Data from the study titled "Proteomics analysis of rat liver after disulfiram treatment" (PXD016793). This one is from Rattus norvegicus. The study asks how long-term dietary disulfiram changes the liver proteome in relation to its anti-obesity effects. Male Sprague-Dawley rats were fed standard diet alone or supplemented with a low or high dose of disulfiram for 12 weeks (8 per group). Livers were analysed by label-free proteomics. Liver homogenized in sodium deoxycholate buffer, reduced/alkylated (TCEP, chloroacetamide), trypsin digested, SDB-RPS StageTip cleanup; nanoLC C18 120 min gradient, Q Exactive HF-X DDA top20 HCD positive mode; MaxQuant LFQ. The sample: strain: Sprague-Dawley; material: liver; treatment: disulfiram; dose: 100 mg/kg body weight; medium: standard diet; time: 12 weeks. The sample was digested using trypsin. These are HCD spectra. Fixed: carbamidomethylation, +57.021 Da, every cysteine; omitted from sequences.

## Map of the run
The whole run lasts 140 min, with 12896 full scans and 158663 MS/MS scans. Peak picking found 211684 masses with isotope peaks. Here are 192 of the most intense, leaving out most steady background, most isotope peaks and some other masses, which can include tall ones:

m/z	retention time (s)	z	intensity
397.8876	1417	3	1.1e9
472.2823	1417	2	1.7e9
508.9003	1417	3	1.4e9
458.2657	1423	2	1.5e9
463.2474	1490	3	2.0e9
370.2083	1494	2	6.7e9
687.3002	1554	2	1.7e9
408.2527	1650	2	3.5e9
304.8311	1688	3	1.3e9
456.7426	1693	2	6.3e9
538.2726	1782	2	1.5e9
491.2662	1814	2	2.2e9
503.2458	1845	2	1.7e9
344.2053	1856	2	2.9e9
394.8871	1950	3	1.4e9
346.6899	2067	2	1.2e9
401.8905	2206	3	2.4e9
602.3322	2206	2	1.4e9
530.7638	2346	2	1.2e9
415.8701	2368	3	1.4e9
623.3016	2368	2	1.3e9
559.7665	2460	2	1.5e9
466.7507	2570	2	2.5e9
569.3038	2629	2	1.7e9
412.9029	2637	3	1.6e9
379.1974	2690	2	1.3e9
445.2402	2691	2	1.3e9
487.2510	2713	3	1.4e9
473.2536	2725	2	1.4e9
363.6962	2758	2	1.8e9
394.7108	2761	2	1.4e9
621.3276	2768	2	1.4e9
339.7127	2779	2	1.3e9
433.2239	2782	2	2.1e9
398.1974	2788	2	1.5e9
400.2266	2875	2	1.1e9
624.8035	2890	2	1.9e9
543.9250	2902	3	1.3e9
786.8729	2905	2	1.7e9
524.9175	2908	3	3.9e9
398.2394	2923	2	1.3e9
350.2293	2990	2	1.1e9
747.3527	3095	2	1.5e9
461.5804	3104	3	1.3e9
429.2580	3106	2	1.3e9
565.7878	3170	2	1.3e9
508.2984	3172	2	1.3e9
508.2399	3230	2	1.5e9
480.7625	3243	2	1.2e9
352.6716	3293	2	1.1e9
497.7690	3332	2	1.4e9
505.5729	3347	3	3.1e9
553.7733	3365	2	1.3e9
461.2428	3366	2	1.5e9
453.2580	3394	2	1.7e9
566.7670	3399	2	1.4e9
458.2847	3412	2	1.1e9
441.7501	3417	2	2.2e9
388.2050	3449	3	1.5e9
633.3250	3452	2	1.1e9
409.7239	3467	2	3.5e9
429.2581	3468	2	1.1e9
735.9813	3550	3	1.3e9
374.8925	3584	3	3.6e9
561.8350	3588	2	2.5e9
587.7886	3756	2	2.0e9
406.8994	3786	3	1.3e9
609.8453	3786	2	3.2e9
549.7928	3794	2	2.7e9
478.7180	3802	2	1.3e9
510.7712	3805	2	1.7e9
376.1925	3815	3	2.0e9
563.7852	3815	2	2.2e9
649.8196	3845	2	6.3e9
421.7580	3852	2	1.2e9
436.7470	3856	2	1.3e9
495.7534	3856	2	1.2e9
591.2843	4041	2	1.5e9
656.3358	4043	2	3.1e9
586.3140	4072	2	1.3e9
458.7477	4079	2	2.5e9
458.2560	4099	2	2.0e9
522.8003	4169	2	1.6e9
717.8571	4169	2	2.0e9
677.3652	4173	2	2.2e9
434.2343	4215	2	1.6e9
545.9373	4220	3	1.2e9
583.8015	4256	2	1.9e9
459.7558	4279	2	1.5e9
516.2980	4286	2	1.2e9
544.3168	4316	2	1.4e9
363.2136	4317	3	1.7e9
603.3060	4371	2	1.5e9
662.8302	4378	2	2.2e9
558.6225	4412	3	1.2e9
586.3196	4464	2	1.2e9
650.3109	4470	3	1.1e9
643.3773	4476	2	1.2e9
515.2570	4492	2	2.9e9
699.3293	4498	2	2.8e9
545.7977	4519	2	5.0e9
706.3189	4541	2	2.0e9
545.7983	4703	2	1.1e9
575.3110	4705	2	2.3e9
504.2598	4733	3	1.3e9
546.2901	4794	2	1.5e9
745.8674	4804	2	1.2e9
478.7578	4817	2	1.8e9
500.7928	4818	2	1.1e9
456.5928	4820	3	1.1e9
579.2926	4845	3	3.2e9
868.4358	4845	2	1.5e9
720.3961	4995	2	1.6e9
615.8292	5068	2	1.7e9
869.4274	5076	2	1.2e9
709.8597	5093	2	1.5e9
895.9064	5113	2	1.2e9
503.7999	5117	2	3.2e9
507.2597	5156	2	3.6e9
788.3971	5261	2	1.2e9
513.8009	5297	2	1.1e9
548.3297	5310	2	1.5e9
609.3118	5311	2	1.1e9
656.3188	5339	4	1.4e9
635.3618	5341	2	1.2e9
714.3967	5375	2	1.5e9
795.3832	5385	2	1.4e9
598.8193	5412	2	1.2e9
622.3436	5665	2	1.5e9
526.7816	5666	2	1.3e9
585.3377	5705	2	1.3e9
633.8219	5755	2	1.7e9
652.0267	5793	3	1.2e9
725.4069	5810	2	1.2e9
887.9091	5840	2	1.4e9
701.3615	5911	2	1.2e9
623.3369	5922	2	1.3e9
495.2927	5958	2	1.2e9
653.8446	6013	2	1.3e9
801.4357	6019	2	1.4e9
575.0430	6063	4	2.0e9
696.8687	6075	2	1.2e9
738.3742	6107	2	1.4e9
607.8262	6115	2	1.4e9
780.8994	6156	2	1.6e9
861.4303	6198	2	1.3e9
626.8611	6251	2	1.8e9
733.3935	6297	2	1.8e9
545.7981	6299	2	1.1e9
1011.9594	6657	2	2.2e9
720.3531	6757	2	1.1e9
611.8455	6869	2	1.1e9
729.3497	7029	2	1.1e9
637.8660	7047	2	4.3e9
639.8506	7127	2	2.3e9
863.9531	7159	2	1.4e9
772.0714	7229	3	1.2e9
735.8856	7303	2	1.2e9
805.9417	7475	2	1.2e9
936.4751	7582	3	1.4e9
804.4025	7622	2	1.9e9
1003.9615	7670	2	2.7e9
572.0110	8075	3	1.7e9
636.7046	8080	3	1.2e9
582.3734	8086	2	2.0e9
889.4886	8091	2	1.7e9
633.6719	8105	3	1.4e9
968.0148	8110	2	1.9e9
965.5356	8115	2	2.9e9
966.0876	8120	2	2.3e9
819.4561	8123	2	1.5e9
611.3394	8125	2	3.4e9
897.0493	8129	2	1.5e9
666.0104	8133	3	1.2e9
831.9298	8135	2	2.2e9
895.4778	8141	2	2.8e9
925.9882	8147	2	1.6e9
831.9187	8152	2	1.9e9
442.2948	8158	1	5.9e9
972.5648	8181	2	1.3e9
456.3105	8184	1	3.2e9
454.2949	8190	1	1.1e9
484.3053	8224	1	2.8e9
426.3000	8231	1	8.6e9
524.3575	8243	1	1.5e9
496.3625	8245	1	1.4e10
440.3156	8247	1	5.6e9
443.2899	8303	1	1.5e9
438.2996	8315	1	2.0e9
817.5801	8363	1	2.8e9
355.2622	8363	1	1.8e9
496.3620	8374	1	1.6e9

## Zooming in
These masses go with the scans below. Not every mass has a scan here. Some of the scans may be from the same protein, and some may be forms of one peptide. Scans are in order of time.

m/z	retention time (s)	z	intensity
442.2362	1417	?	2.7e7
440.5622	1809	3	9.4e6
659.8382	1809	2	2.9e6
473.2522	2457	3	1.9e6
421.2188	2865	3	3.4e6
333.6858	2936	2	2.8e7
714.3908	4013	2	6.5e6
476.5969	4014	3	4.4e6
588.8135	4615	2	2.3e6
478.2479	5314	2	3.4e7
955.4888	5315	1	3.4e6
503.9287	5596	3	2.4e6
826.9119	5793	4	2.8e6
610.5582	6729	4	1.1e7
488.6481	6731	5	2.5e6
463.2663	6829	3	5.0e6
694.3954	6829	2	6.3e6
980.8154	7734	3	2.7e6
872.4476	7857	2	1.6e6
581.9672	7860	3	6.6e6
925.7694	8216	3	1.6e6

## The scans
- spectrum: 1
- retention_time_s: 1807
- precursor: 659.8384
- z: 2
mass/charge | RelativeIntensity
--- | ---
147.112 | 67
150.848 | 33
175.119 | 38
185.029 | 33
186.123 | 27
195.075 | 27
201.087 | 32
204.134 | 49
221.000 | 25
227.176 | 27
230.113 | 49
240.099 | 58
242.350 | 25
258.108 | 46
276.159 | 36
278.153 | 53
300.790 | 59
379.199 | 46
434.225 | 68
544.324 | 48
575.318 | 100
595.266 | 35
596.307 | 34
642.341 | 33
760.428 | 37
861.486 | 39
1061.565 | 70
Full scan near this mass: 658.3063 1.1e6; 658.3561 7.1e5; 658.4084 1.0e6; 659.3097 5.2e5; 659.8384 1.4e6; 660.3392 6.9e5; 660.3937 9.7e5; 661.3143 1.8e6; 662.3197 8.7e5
Matches:
#1 QEAETGKPVTMK (prob. 0.99)
Fragment matches: 575.318 (y5+), 1061.565 (y10+), 147.112 (y1+), 240.099 (b2-H2O+), 278.153 (y2+), 230.113 (a2+), 258.108 (b2+), 379.199 (y3+), 861.486 (y8+), 760.428 (y7+), 201.087 (internal EA), 186.123 (internal GK)

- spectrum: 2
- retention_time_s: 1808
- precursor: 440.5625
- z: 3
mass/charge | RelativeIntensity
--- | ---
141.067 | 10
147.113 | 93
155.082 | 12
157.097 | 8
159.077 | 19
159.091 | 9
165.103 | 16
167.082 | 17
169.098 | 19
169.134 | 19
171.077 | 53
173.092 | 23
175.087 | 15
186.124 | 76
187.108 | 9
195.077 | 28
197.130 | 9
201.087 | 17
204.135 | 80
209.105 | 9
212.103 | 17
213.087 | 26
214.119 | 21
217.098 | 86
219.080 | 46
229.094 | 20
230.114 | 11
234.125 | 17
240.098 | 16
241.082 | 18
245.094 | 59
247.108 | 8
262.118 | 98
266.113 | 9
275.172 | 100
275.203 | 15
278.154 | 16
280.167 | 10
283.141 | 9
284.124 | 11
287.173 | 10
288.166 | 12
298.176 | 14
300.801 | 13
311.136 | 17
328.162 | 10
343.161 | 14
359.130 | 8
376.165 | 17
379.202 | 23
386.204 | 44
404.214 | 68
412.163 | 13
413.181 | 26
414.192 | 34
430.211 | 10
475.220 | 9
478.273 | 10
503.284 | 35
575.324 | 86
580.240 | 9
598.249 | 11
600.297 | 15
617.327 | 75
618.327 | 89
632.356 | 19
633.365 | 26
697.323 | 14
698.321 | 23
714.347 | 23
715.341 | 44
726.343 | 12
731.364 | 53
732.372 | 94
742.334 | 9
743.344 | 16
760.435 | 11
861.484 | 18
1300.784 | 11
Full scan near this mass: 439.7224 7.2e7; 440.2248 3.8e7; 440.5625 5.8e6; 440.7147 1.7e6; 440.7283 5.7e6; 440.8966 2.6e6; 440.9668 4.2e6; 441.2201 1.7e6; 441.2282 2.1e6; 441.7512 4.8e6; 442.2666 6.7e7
Matches:
#1 QEAETGKPVTMK selected as M+1 (prob. 0.99)
Fragment matches: 147.113 (y1+), 575.324 (y5+), 379.202 (y3+), 861.484 (y8+), 241.082 (b2-NH3+), 311.136 (b3-H2O+), 240.098 (b2-H2O+), 278.154 (y2+), 726.343 (b7-H2O+), 288.166 (y5++), 760.435 (y7+), 598.249 (b6-H2O+), 230.114 (a2+), 478.273 (y4+)

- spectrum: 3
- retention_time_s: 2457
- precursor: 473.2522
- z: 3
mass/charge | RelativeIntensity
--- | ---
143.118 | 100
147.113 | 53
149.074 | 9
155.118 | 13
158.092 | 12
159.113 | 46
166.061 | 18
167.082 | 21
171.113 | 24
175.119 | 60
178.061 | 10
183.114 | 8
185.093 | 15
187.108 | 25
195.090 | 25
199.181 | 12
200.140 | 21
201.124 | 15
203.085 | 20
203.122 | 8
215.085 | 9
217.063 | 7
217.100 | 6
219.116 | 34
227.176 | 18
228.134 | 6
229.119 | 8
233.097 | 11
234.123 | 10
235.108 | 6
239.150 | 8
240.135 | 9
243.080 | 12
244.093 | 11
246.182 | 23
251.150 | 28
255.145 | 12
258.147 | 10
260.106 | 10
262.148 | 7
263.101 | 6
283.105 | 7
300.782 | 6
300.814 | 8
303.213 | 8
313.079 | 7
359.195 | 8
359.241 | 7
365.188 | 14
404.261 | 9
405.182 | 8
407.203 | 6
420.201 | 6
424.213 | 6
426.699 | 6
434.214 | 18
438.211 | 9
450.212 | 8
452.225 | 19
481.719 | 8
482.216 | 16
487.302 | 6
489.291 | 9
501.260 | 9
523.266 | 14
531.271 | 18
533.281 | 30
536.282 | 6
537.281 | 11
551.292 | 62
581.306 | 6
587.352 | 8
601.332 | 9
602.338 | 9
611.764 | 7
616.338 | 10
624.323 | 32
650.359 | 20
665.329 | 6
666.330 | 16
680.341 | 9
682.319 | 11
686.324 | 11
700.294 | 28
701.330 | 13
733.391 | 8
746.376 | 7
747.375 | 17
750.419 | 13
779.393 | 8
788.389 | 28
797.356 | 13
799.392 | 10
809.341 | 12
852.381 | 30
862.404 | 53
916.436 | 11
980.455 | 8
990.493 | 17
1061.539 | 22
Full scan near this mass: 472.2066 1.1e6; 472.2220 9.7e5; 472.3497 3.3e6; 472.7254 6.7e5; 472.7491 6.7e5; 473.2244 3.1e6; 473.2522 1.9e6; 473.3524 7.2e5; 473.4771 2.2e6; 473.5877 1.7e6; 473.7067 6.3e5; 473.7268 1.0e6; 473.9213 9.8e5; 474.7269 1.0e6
Matches:
#1 AVSVAKDEEWKR (prob. 0.99)
Fragment matches: 143.118 (a2+), 175.119 (y1+), 862.404 (y6+), 624.323 (y10++), 171.113 (b2+), 1061.539 (y8+), 531.271 (y8++), 990.493 (y7+), 747.375 (y5+), 365.188 (y5-H2O++), 158.092 (y1-NH3+), 258.147 (b3+), 489.291 (y3+), 240.135 (b3-H2O+), 303.213 (y2+)

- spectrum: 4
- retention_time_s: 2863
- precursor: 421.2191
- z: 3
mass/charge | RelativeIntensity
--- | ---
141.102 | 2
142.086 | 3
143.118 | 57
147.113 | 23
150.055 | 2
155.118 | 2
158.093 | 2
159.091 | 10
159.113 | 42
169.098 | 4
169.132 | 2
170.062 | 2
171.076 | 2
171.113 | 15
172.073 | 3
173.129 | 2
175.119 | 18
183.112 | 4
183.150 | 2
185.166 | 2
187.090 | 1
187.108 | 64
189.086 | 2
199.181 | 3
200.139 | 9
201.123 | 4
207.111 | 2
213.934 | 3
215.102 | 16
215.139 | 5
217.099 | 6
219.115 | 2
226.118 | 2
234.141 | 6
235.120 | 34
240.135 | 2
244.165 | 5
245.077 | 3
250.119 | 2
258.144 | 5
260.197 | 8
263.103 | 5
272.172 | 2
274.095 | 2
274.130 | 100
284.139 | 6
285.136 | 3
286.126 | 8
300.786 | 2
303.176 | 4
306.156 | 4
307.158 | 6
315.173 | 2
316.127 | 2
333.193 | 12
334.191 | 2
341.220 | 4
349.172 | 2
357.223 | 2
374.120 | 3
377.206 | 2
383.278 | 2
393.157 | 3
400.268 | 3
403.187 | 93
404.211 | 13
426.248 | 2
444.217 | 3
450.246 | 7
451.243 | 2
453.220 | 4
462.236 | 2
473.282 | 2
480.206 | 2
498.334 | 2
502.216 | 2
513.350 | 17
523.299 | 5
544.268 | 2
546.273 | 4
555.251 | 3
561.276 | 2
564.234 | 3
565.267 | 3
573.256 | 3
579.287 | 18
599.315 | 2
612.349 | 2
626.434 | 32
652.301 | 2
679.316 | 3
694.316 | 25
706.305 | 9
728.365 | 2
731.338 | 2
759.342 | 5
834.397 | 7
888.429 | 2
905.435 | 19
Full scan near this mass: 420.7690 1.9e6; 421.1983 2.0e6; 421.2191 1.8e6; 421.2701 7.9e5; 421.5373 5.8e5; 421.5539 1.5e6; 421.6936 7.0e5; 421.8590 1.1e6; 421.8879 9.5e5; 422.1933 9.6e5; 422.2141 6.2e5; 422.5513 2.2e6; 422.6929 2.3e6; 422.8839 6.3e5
Against scan 3, the neutral mass is about 156.10 Da lighter. Shared peaks include that scan's b2+ and b3+. Shifted by that mass: scan 3's y2+ to 147.113 (y1+ here), y3+ to 333.193 (y2+ here), y6+ to 706.305 (y5+ here), y7+ to 834.397 (y6+ here), y8+ to 905.435 (y7+ here).
Matches:
#1 AVSVAKDEEWK (prob. 0.99)
Fragment matches: 143.118 (a2+), 147.113 (y1+), 905.435 (y7+), 171.113 (b2+), 333.193 (y2+), 159.091 (Imm-W), 706.305 (y5+), 834.397 (y6+), 258.144 (b3+), 453.220 (y7++), 546.273 (y9++), 374.120 (internal DEE), 240.135 (b3-H2O+), 462.236 (y3+), 502.216 (internal KDEE)

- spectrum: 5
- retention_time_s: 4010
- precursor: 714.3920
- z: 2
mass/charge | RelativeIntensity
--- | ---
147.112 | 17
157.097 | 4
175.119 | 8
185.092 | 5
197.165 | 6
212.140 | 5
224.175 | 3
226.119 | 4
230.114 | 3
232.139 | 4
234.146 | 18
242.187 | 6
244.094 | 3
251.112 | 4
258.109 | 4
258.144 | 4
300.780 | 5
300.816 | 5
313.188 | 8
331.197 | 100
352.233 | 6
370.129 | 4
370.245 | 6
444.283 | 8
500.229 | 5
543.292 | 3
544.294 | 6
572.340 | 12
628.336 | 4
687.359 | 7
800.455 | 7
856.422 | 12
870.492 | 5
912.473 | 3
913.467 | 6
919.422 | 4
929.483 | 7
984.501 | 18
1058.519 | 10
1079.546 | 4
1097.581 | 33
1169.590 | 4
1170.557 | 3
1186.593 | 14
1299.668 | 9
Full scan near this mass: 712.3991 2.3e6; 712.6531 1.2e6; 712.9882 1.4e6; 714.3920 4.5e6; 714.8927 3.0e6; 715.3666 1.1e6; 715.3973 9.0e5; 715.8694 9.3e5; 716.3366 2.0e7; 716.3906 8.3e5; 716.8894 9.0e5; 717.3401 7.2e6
Matches:
#1 KLQEEIDGALPSK (prob. 0.99)
Fragment matches: 331.197 (y3+), 1097.581 (b10+), 984.501 (b9+), 234.146 (y2+), 147.112 (y1+), 1186.593 (y11+), 572.340 (y6+), 1058.519 (y10+), 1299.668 (y12+), 444.283 (y4+), 313.188 (y3-H2O+), 929.483 (y9+), 800.455 (y8+), 687.359 (y7+), 242.187 (b2+), 370.245 (b3+), 352.233 (b3-H2O+), 913.467 (b8+), 185.092 (internal PS), 628.336 (b5+), 1169.590 (y11-NH3+), 157.097 (internal PS-CO), 258.109 (internal QE), 230.114 (internal QE-CO), 912.473 (y9-NH3+), 244.094 (internal DGA), 224.175 (b2-H2O+)

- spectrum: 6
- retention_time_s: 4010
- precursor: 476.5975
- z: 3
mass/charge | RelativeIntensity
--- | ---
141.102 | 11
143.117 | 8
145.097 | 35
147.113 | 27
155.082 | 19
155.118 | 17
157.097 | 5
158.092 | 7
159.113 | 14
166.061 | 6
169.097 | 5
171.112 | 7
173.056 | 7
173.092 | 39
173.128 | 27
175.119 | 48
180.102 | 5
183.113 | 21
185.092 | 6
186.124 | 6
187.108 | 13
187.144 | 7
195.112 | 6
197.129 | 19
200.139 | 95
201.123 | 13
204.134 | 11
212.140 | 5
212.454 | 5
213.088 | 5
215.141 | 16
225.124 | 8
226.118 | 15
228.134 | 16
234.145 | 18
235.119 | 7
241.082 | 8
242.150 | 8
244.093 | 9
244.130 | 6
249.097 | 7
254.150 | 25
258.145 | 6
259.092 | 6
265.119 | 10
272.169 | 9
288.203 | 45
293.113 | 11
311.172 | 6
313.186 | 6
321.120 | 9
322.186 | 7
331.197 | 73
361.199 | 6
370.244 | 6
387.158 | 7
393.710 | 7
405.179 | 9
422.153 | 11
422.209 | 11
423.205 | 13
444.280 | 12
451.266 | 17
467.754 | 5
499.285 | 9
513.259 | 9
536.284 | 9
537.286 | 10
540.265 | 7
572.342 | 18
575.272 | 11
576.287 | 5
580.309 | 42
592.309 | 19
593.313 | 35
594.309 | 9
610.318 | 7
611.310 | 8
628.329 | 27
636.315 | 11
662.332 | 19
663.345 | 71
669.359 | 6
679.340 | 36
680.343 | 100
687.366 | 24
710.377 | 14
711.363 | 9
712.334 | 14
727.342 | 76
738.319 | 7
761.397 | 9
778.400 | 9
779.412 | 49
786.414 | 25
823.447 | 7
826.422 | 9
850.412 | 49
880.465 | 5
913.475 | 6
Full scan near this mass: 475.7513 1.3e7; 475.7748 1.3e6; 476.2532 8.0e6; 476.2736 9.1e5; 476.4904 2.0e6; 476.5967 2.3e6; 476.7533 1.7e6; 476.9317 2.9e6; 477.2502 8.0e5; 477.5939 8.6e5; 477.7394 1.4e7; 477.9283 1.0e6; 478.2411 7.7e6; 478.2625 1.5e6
Same neutral mass as scan 5, in a different charge state and at about the same time. Recurring here: that scan's b3+, b5+, y1+, y2+, y3+, y4+, y6+ and y7+.
Matches:
#1 KLQEEIDGALPSK (prob. 0.90)
Fragment matches: 331.197 (y3+), 147.113 (y1+), 628.329 (b5+), 687.366 (y7+), 234.145 (y2+), 572.342 (y6+), 444.280 (y4+), 499.285 (b4+), 610.318 (b5-H2O+), 313.186 (y3-H2O+), 370.244 (b3+), 669.359 (y7-H2O+), 157.097 (y3-H2O++)

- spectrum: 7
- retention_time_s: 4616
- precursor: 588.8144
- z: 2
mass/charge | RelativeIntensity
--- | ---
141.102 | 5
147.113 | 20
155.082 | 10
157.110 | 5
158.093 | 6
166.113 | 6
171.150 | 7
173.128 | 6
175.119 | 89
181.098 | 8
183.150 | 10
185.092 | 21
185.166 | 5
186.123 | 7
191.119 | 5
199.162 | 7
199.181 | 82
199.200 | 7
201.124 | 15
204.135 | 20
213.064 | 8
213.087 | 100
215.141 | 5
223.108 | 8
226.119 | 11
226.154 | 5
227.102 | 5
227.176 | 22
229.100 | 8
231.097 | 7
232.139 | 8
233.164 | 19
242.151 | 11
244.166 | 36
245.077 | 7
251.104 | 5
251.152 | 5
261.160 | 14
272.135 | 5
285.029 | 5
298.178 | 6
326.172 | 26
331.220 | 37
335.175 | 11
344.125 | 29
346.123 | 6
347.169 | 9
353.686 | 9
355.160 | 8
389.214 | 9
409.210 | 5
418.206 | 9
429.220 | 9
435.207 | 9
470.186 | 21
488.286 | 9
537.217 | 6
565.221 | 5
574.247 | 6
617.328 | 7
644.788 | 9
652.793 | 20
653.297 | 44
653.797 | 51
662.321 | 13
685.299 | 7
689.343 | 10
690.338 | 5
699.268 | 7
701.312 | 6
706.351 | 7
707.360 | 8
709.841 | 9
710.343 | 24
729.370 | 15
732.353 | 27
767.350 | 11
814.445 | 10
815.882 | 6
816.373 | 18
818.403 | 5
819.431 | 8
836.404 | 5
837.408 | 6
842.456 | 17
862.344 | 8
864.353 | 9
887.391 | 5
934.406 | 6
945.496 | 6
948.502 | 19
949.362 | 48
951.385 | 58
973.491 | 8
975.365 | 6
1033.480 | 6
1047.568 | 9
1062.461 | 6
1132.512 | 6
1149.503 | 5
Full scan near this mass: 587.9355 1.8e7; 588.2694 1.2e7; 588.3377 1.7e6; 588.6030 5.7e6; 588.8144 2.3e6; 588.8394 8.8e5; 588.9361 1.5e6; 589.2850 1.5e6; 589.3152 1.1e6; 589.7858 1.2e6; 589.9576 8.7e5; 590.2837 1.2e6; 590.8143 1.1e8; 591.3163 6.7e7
Matches:
#1 RDFGPVGIMGK (prob. 0.90)
Fragment matches: 204.135 (y2+), 147.113 (y1+), 842.456 (b8+), 729.370 (b7+), 335.175 (y3+), 973.491 (b9+), 186.123 (y2-H2O+), 945.496 (a9+), 272.135 (b2+)

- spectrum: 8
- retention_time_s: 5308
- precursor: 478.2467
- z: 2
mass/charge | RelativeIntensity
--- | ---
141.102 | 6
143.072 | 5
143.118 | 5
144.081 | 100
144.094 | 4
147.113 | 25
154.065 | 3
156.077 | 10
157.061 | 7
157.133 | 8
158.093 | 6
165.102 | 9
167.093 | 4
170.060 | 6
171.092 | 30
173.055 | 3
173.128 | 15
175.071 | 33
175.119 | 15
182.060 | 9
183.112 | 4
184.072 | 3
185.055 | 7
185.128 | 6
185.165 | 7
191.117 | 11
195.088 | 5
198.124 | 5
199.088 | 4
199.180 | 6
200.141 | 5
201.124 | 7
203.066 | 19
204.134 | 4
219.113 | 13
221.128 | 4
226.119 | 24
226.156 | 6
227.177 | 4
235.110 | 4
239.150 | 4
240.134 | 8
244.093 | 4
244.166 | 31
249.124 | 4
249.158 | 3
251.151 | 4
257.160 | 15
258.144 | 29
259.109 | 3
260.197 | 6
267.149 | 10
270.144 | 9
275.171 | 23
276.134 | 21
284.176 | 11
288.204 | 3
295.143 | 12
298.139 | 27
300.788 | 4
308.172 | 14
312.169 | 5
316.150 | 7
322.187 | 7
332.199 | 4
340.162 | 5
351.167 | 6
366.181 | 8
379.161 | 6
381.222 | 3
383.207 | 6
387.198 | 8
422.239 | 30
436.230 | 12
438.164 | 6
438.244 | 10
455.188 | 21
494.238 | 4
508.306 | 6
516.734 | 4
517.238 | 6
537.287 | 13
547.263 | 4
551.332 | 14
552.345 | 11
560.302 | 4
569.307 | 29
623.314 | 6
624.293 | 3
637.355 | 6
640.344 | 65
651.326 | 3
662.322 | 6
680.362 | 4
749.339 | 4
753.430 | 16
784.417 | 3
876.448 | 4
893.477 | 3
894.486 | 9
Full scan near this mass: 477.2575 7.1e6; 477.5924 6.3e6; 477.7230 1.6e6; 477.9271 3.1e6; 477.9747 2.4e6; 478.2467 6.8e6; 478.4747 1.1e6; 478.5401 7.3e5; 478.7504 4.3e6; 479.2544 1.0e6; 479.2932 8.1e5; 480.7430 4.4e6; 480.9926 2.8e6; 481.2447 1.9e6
Matches:
#1 DSIAFFQK (prob. 0.99)
Fragment matches: 640.344 (y5+), 175.071 (a2+), 422.239 (y3+), 258.144 (y2-NH3+), 569.307 (y4+), 298.139 (b3-H2O+), 147.113 (y1+), 275.171 (y2+), 203.066 (b2+), 753.430 (y6+), 257.160 (y2-H2O+), 366.181 (internal AFF), 185.055 (b2-H2O+), 316.150 (b3+), 623.314 (y5-NH3+), 332.199 (internal IAF), 494.238 (internal AFFQ)

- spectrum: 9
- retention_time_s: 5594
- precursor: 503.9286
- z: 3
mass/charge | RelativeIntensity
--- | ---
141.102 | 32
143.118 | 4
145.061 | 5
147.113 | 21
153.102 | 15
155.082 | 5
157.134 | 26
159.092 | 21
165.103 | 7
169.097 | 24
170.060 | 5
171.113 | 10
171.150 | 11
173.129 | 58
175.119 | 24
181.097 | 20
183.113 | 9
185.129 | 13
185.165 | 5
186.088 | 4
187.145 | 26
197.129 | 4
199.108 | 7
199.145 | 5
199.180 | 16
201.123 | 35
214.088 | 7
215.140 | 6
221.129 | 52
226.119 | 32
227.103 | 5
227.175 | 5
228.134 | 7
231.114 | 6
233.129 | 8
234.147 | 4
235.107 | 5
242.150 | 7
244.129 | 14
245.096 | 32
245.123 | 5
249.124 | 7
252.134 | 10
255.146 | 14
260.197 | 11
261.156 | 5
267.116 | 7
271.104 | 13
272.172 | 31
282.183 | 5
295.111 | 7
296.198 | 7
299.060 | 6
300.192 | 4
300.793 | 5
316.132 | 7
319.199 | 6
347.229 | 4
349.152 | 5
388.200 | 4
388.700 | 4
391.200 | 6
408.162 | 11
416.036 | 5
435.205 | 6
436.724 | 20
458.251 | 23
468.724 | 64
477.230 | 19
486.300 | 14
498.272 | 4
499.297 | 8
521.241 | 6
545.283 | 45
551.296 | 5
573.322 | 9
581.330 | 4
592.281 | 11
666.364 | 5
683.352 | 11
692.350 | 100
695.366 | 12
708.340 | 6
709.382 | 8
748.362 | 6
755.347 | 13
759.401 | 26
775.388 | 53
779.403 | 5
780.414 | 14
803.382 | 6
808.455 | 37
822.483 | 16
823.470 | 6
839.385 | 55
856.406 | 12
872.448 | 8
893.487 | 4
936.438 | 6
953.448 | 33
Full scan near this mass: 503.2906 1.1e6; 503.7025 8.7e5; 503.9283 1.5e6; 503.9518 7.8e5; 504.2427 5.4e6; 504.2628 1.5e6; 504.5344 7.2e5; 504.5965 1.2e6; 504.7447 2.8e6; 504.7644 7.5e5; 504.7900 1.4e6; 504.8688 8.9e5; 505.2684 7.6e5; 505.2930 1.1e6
Matches:
#1 GSVVTIPTYALHHD (prob. 0.90)
Fragment matches: 953.448 (y8+), 226.119 (b3-H2O+), 477.230 (y8++), 244.129 (b3+), 271.104 (y2+), 755.347 (y6+), 408.162 (y3+), 592.281 (y5+), 521.241 (y4+), 145.061 (b2+)

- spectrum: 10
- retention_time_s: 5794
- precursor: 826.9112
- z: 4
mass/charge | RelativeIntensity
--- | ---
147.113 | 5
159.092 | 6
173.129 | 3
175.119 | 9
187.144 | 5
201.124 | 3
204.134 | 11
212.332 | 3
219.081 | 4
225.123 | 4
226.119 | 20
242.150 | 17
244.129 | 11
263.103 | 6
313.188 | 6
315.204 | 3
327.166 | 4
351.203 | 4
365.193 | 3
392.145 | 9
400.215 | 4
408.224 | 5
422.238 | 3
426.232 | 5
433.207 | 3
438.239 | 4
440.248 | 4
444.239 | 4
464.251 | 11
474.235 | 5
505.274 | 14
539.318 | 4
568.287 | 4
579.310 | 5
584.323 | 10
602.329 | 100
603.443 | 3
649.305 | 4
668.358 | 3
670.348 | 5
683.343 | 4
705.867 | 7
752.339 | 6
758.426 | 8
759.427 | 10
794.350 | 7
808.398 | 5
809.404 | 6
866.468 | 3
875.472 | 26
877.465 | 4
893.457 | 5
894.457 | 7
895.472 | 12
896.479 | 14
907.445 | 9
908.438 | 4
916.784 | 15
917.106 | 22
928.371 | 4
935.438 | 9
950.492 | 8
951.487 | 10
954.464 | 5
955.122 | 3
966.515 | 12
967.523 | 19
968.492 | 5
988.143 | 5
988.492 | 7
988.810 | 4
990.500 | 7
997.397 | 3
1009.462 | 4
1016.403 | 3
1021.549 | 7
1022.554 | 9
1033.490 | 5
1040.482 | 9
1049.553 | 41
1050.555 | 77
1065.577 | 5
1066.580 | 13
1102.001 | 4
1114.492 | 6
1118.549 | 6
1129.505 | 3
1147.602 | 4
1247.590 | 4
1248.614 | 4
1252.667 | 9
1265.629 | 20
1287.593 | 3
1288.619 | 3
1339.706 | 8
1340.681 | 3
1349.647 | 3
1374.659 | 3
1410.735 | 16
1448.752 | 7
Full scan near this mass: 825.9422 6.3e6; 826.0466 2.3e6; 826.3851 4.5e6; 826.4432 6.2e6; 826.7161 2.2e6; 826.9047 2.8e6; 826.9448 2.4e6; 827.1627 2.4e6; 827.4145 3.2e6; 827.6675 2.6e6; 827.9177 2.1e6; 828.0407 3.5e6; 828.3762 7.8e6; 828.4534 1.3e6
Matches:
#1 GSVVTIPTYALHHDPQHWPKPEEFHPER (prob. 0.90)
Fragment matches: 226.119 (b3-H2O+), 1265.629 (y10+), 916.784 (y22+++), 244.129 (b3+), 907.445 (y14++), 175.119 (y1+), 1040.482 (y8+), 159.092 (Imm-W), 988.143 (y24+++), 426.232 (b5-H2O+), 954.464 (y23+++), 1033.490 (y16++), 1102.001 (y17++), 539.318 (b6-H2O+), 444.239 (b5+), 1248.614 (y10-NH3+), 1374.659 (y22++)
Another precursor seems to contribute: LQASWVAHGVPPGFGK, 2+, precursor 825.94. Ions: 147.113 (y1+), 204.134 (y2+), 242.150 (b2+), 313.188 (b3+), 351.203 (y3+), 408.224 (y4+), 505.274 (y5+), 602.329 (y6+), 758.426 (y8+), 950.492 (b9+), 966.515 (y10+), 1049.553 (b10+)

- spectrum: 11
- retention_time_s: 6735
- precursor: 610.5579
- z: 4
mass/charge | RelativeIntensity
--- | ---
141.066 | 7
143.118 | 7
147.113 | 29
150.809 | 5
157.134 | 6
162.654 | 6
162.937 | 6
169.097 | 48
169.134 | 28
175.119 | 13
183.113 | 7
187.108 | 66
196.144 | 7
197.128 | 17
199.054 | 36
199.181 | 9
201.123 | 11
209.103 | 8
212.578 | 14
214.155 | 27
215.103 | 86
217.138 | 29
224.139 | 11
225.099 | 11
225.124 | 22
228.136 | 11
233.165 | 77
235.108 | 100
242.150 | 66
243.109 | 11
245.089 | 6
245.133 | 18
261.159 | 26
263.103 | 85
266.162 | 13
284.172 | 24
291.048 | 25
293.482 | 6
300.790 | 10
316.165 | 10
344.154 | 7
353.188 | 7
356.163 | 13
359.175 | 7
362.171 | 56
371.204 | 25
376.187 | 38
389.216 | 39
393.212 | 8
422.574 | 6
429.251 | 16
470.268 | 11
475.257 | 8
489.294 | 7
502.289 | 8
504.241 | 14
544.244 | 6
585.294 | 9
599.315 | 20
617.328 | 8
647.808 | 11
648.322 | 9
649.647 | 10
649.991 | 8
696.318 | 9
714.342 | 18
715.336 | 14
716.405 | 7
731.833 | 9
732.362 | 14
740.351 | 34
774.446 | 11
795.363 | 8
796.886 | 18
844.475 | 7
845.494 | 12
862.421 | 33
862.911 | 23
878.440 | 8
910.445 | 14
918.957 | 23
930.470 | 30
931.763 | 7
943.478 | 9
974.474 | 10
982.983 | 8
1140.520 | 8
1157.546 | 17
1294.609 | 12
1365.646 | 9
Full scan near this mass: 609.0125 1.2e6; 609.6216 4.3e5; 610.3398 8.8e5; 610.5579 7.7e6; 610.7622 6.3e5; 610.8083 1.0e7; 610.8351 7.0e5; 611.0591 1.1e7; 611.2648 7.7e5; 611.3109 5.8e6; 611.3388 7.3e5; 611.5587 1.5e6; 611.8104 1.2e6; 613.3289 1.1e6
Matches:
#1 VDFLQLMLNAHNNSKDEVSHK (prob. 0.99)
Fragment matches: 215.103 (b2+), 187.108 (a2+), 362.171 (b3+), 389.216 (internal FLQ), 376.187 (internal DFL), 740.351 (y13++), 862.421 (y15++), 147.113 (y1+), 371.204 (y3+), 284.172 (y2+), 918.957 (y16++), 599.315 (y5+), 714.342 (y6+), 796.886 (y14++), 1157.546 (y10+), 910.445 (y16-NH3++), 504.241 (internal DFLQ), 266.162 (y2-H2O+), 1294.609 (y11+), 470.268 (y4+), 647.808 (y11++), 974.474 (y17-NH3++), 731.833 (y13-NH3++), 1365.646 (y12+), 696.318 (y6-H2O+), 585.294 (b5-H2O+), 475.257 (b4+), 982.983 (y17++), 1140.520 (y10-NH3+), 344.154 (b3-H2O+), 353.188 (y3-H2O+), 359.175 (internal MLN), 716.405 (b6+)

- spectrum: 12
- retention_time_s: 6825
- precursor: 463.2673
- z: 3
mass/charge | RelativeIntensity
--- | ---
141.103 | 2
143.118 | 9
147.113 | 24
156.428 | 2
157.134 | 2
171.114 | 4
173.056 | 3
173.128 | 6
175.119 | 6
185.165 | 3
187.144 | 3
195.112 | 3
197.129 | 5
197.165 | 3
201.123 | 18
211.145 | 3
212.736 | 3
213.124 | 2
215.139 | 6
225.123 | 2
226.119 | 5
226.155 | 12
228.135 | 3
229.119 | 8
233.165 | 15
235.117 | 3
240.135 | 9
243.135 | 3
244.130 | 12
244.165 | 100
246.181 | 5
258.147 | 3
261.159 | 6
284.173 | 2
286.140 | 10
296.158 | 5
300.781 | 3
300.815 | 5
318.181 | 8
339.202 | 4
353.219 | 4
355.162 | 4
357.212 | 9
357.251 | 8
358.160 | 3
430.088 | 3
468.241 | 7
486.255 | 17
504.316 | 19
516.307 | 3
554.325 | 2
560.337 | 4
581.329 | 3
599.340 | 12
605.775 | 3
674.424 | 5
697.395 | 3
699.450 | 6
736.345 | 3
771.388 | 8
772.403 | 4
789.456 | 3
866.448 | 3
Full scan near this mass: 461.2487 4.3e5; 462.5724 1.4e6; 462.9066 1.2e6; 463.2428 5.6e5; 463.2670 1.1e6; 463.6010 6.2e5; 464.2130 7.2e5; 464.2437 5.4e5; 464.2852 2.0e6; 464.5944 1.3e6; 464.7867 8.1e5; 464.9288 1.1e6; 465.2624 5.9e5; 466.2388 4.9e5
Matches:
#1 KDIELDGLFIPK (prob. 0.99)
Fragment matches: 244.165 (y2+), 147.113 (y1+), 504.316 (y4+), 201.123 (internal DI-CO), 486.255 (b4+), 233.165 (internal LF-CO), 599.340 (b5+), 244.130 (b2+), 226.155 (y2-H2O+), 286.140 (internal LDG), 143.118 (internal GL-CO), 357.212 (b3+), 318.181 (internal GLF), 771.388 (b7+), 357.251 (y3+), 229.119 (internal DI), 468.241 (b4-H2O+), 261.159 (internal LF), 215.139 (internal IE-CO), 226.119 (b2-H2O+), 674.424 (y6+), 171.114 (internal GL), 339.202 (b3-H2O+), 235.117 (b4-NH3++), 789.456 (y7+), 358.160 (internal DIE), 581.329 (b5-H2O+), 211.145 (internal IP), 243.135 (internal IE), 173.056 (internal DG), 225.123 (internal IE-H2O)

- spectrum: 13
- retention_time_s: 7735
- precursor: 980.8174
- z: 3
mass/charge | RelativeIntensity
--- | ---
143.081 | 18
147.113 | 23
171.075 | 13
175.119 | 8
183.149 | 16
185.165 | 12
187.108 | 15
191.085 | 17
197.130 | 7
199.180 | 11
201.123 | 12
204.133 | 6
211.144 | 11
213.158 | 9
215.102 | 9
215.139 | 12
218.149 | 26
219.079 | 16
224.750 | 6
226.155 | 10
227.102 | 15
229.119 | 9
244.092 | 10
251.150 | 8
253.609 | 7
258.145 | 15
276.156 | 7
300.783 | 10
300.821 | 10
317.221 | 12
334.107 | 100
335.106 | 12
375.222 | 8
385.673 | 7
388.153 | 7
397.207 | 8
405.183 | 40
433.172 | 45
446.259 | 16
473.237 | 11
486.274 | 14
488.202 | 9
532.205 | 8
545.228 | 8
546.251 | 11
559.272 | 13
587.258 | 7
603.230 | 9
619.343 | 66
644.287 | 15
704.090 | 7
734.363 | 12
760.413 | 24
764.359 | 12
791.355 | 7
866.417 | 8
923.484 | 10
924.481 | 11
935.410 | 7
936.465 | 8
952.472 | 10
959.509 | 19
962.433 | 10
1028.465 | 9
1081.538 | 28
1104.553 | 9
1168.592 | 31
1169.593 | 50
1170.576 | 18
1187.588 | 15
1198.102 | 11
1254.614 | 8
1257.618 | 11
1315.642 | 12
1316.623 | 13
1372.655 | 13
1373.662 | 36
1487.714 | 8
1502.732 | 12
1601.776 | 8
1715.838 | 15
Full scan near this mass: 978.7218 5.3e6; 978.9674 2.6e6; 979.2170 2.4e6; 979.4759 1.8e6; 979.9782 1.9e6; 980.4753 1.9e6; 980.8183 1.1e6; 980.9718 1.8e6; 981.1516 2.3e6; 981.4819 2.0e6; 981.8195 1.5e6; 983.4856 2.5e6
Matches:
#1 SMDVITSTSFGVNVDSLNNPKDPFVEK (prob. 0.99)
Fragment matches: 334.107 (b3+), 619.343 (y5+), 1169.593 (y10-H2O+), 433.172 (b4+), 147.113 (y1+), 959.509 (y8+), 1170.576 (y10-NH3+), 191.085 (a2+), 219.079 (b2+), 258.145 (y2-H2O+), 1187.588 (y10+), 1715.838 (y15+), 734.363 (y6+), 1502.732 (y13+), 1198.102 (y22++), 546.251 (b5+), 473.237 (internal PFVE), 375.222 (y3+), 1601.776 (y14+), 936.465 (y17++), 1254.614 (y23++), 276.156 (y2+)

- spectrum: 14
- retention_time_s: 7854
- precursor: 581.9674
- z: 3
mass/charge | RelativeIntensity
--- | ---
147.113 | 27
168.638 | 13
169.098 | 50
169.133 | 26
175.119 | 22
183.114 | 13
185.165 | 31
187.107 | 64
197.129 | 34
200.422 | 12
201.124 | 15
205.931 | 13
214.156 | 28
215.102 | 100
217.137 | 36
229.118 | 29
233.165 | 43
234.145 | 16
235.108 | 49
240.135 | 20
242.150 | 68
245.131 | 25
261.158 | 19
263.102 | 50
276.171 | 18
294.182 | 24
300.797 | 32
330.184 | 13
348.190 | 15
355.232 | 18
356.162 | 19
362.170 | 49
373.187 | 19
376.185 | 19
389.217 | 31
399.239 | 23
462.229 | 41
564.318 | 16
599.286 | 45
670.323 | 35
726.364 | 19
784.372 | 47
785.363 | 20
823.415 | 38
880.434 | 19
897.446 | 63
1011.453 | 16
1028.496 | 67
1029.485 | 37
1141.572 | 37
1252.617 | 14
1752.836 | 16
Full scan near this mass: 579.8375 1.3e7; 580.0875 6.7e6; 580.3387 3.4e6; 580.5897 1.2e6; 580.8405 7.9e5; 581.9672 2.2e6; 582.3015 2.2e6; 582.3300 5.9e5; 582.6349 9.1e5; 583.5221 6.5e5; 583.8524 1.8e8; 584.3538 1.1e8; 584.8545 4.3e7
Compared with scan 11, the neutral mass is about 695.32 Da lighter. Recurring here: scan 11's b2+, b3+ and y1+. Shifted by that mass: scan 11's y10+ to 462.229 (y4+ here), y11+ to 599.286 (y5+ here), y12+ to 670.323 (y6+ here).
Matches:
#1 VDFLQLMLNAHNNSK (prob. 0.99)
Fragment matches: 215.102 (b2+), 242.150 (internal LQ), 1028.496 (y9+), 187.107 (a2+), 897.446 (y8+), 263.102 (internal DF), 235.108 (internal DF-CO), 362.170 (b3+), 784.372 (y7+), 599.286 (y5+), 233.165 (internal FL-CO), 462.229 (y4+), 1141.572 (y10+), 217.137 (internal LM-CO), 670.323 (y6+), 389.217 (internal FLQ), 214.156 (internal LQ-CO), 147.113 (y1+), 245.131 (internal LM), 373.187 (internal QLM), 376.185 (internal DFL), 880.434 (y8-NH3+), 261.158 (internal FL), 355.232 (internal LQL), 234.145 (y2+), 1011.453 (y9-NH3+), 348.190 (y3+), 1252.617 (y11-NH3+), 330.184 (y3-H2O+)

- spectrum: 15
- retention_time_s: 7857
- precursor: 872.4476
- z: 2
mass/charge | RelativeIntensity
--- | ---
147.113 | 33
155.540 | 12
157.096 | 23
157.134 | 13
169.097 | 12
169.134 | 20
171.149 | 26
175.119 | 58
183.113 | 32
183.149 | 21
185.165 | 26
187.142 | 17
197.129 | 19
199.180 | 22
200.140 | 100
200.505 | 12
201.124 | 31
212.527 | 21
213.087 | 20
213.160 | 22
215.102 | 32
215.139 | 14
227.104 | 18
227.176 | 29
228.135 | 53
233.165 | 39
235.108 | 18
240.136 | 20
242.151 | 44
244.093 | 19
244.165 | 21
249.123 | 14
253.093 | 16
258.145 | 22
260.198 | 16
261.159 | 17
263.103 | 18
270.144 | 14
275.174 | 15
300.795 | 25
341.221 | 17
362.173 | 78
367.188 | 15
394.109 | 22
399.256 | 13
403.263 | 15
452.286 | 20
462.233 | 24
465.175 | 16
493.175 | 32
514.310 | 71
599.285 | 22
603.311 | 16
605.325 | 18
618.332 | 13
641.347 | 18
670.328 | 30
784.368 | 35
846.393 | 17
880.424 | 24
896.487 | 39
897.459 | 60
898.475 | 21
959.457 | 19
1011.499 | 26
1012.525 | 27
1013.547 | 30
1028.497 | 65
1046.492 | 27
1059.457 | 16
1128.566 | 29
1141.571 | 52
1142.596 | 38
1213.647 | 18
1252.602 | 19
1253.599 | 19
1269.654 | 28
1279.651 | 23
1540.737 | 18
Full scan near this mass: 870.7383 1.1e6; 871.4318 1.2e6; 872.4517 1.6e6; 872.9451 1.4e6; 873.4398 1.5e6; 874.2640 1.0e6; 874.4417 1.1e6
The same neutral mass as scan 14, in a different charge state and at about the same time. Recurring here: scan 14's y1+, y4+, y5+, y6+, y7+, y8+, y9+ and y10+.
Matches:
#1 VDFLQLMLNAHNNSK (prob. 0.99)
Fragment matches: 362.173 (b3+), 1028.497 (y9+), 897.459 (y8+), 1141.571 (y10+), 784.368 (y7+), 147.113 (y1+), 215.102 (b2+), 670.328 (y6+), 1128.566 (b10-NH3+), 1269.654 (y11+), 462.233 (y4+), 880.424 (y8-NH3+), 599.285 (y5+), 1253.599 (y11-NH3+ isotope), 1252.602 (y11-NH3+), 603.311 (b5+)

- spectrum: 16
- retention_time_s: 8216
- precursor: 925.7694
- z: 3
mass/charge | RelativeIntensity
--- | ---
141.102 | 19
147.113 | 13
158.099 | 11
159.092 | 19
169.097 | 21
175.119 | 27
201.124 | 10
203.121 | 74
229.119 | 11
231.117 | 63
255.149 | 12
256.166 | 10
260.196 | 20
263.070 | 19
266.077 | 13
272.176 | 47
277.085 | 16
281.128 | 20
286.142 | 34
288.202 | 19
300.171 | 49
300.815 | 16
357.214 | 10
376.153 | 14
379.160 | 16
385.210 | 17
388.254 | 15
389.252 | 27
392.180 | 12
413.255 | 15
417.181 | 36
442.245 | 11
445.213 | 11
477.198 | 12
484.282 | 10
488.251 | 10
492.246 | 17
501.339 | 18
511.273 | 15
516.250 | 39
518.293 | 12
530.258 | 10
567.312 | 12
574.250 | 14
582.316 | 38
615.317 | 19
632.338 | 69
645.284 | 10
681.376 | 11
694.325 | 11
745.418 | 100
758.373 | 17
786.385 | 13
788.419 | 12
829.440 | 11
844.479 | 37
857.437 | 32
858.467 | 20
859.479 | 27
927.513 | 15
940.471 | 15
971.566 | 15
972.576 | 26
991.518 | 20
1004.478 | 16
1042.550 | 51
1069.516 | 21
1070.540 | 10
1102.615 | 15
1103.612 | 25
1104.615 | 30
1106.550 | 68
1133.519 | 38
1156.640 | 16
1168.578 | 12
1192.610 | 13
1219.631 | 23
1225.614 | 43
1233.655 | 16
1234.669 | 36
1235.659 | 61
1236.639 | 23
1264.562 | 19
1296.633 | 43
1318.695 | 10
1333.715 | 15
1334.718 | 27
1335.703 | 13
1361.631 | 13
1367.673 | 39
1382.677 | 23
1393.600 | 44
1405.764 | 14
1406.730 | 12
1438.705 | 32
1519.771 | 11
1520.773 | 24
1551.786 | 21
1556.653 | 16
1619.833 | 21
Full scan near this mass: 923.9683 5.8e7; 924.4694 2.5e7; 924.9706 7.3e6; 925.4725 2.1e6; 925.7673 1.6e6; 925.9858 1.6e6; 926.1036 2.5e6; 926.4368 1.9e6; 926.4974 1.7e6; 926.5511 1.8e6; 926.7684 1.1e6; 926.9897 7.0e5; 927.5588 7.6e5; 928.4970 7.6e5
Matches:
#1 APPTYDIVM[Oxidation]EMEYLDM[Oxidation]VLNETLR (prob. 0.98)
Fragment matches: 745.418 (y6+), 632.338 (y5+), 1106.550 (y9+), 1042.550 (y9-CH4SO+), 1393.600 (b12+), 1133.519 (b10+), 844.479 (y7+), 857.437 (b8+), 389.252 (y3+), 175.119 (y1+), 1382.677 (y11+), 1219.631 (y10+), 169.097 (b2+), 1069.516 (b10-CH4SO+), 991.518 (y8+), 615.317 (y5-NH3+), 1264.562 (b11+), 141.102 (a2+), 288.202 (y2+), 758.373 (b7+), 1004.478 (b9+), 1556.653 (b13+), 940.471 (b9-CH4SO+), 376.153 (internal VM[Oxidation]E), 574.250 (internal PPTYD), 477.198 (internal PTYD), 518.293 (y4+), 392.180 (internal YDI), 829.440 (a8+), 645.284 (b6+), 530.258 (b5+), 1318.695 (y11-CH4SO+)

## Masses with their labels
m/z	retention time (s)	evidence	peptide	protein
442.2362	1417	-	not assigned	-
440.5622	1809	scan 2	QEAETGKPVTMK selected as M+1	Cyp3a2 (or a close relative)
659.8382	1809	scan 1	QEAETGKPVTMK	Cyp3a2 (or a close relative)
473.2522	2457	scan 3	AVSVAKDEEWKR	Cyp3a2 (or a close relative)
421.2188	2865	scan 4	AVSVAKDEEWK	Cyp3a2 (or a close relative)
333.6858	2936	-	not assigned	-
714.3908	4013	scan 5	KLQEEIDGALPSK	Cyp3a2
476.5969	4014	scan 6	KLQEEIDGALPSK	Cyp3a2
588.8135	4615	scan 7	RDFGPVGIMGK	Cyp3a2 (or a close relative)
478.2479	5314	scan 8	DSIAFFQK	Cyp3a2
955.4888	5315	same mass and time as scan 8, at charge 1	DSIAFFQK	Cyp3a2
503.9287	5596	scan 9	GSVVTIPTYALHHD	Cyp3a2
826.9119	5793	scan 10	GSVVTIPTYALHHDPQHWPKPEEFHPER	Cyp3a2
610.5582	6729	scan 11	VDFLQLMLNAHNNSKDEVSHK	Cyp3a2
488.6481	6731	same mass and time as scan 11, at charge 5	VDFLQLMLNAHNNSKDEVSHK	Cyp3a2
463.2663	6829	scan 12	KDIELDGLFIPK	Cyp3a2
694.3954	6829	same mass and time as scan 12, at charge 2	KDIELDGLFIPK	Cyp3a2
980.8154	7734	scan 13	SMDVITSTSFGVNVDSLNNPKDPFVEK	Cyp3a2 (or a close relative)
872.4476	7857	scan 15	VDFLQLMLNAHNNSK	Cyp3a2
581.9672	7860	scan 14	VDFLQLMLNAHNNSK	Cyp3a2
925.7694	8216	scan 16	APPTYDIVM[Oxidation]EMEYLDM[Oxidation]VLNETLR	Cyp3a2

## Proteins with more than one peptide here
- Scans 1, 2, 3, 4, 5, 6, 7, 8, 9, 10, 11, 12, 13, 14, 15 and 16: 13 peptides of Cytochrome P450 3A2 (Cyp3a2, P05183). These scans cover residues 106-128, 162-173, 180-206, 244-251, 269-289, 331-366 and 380-419 of its 504 residues. 5 of the peptides could also come from a close relative.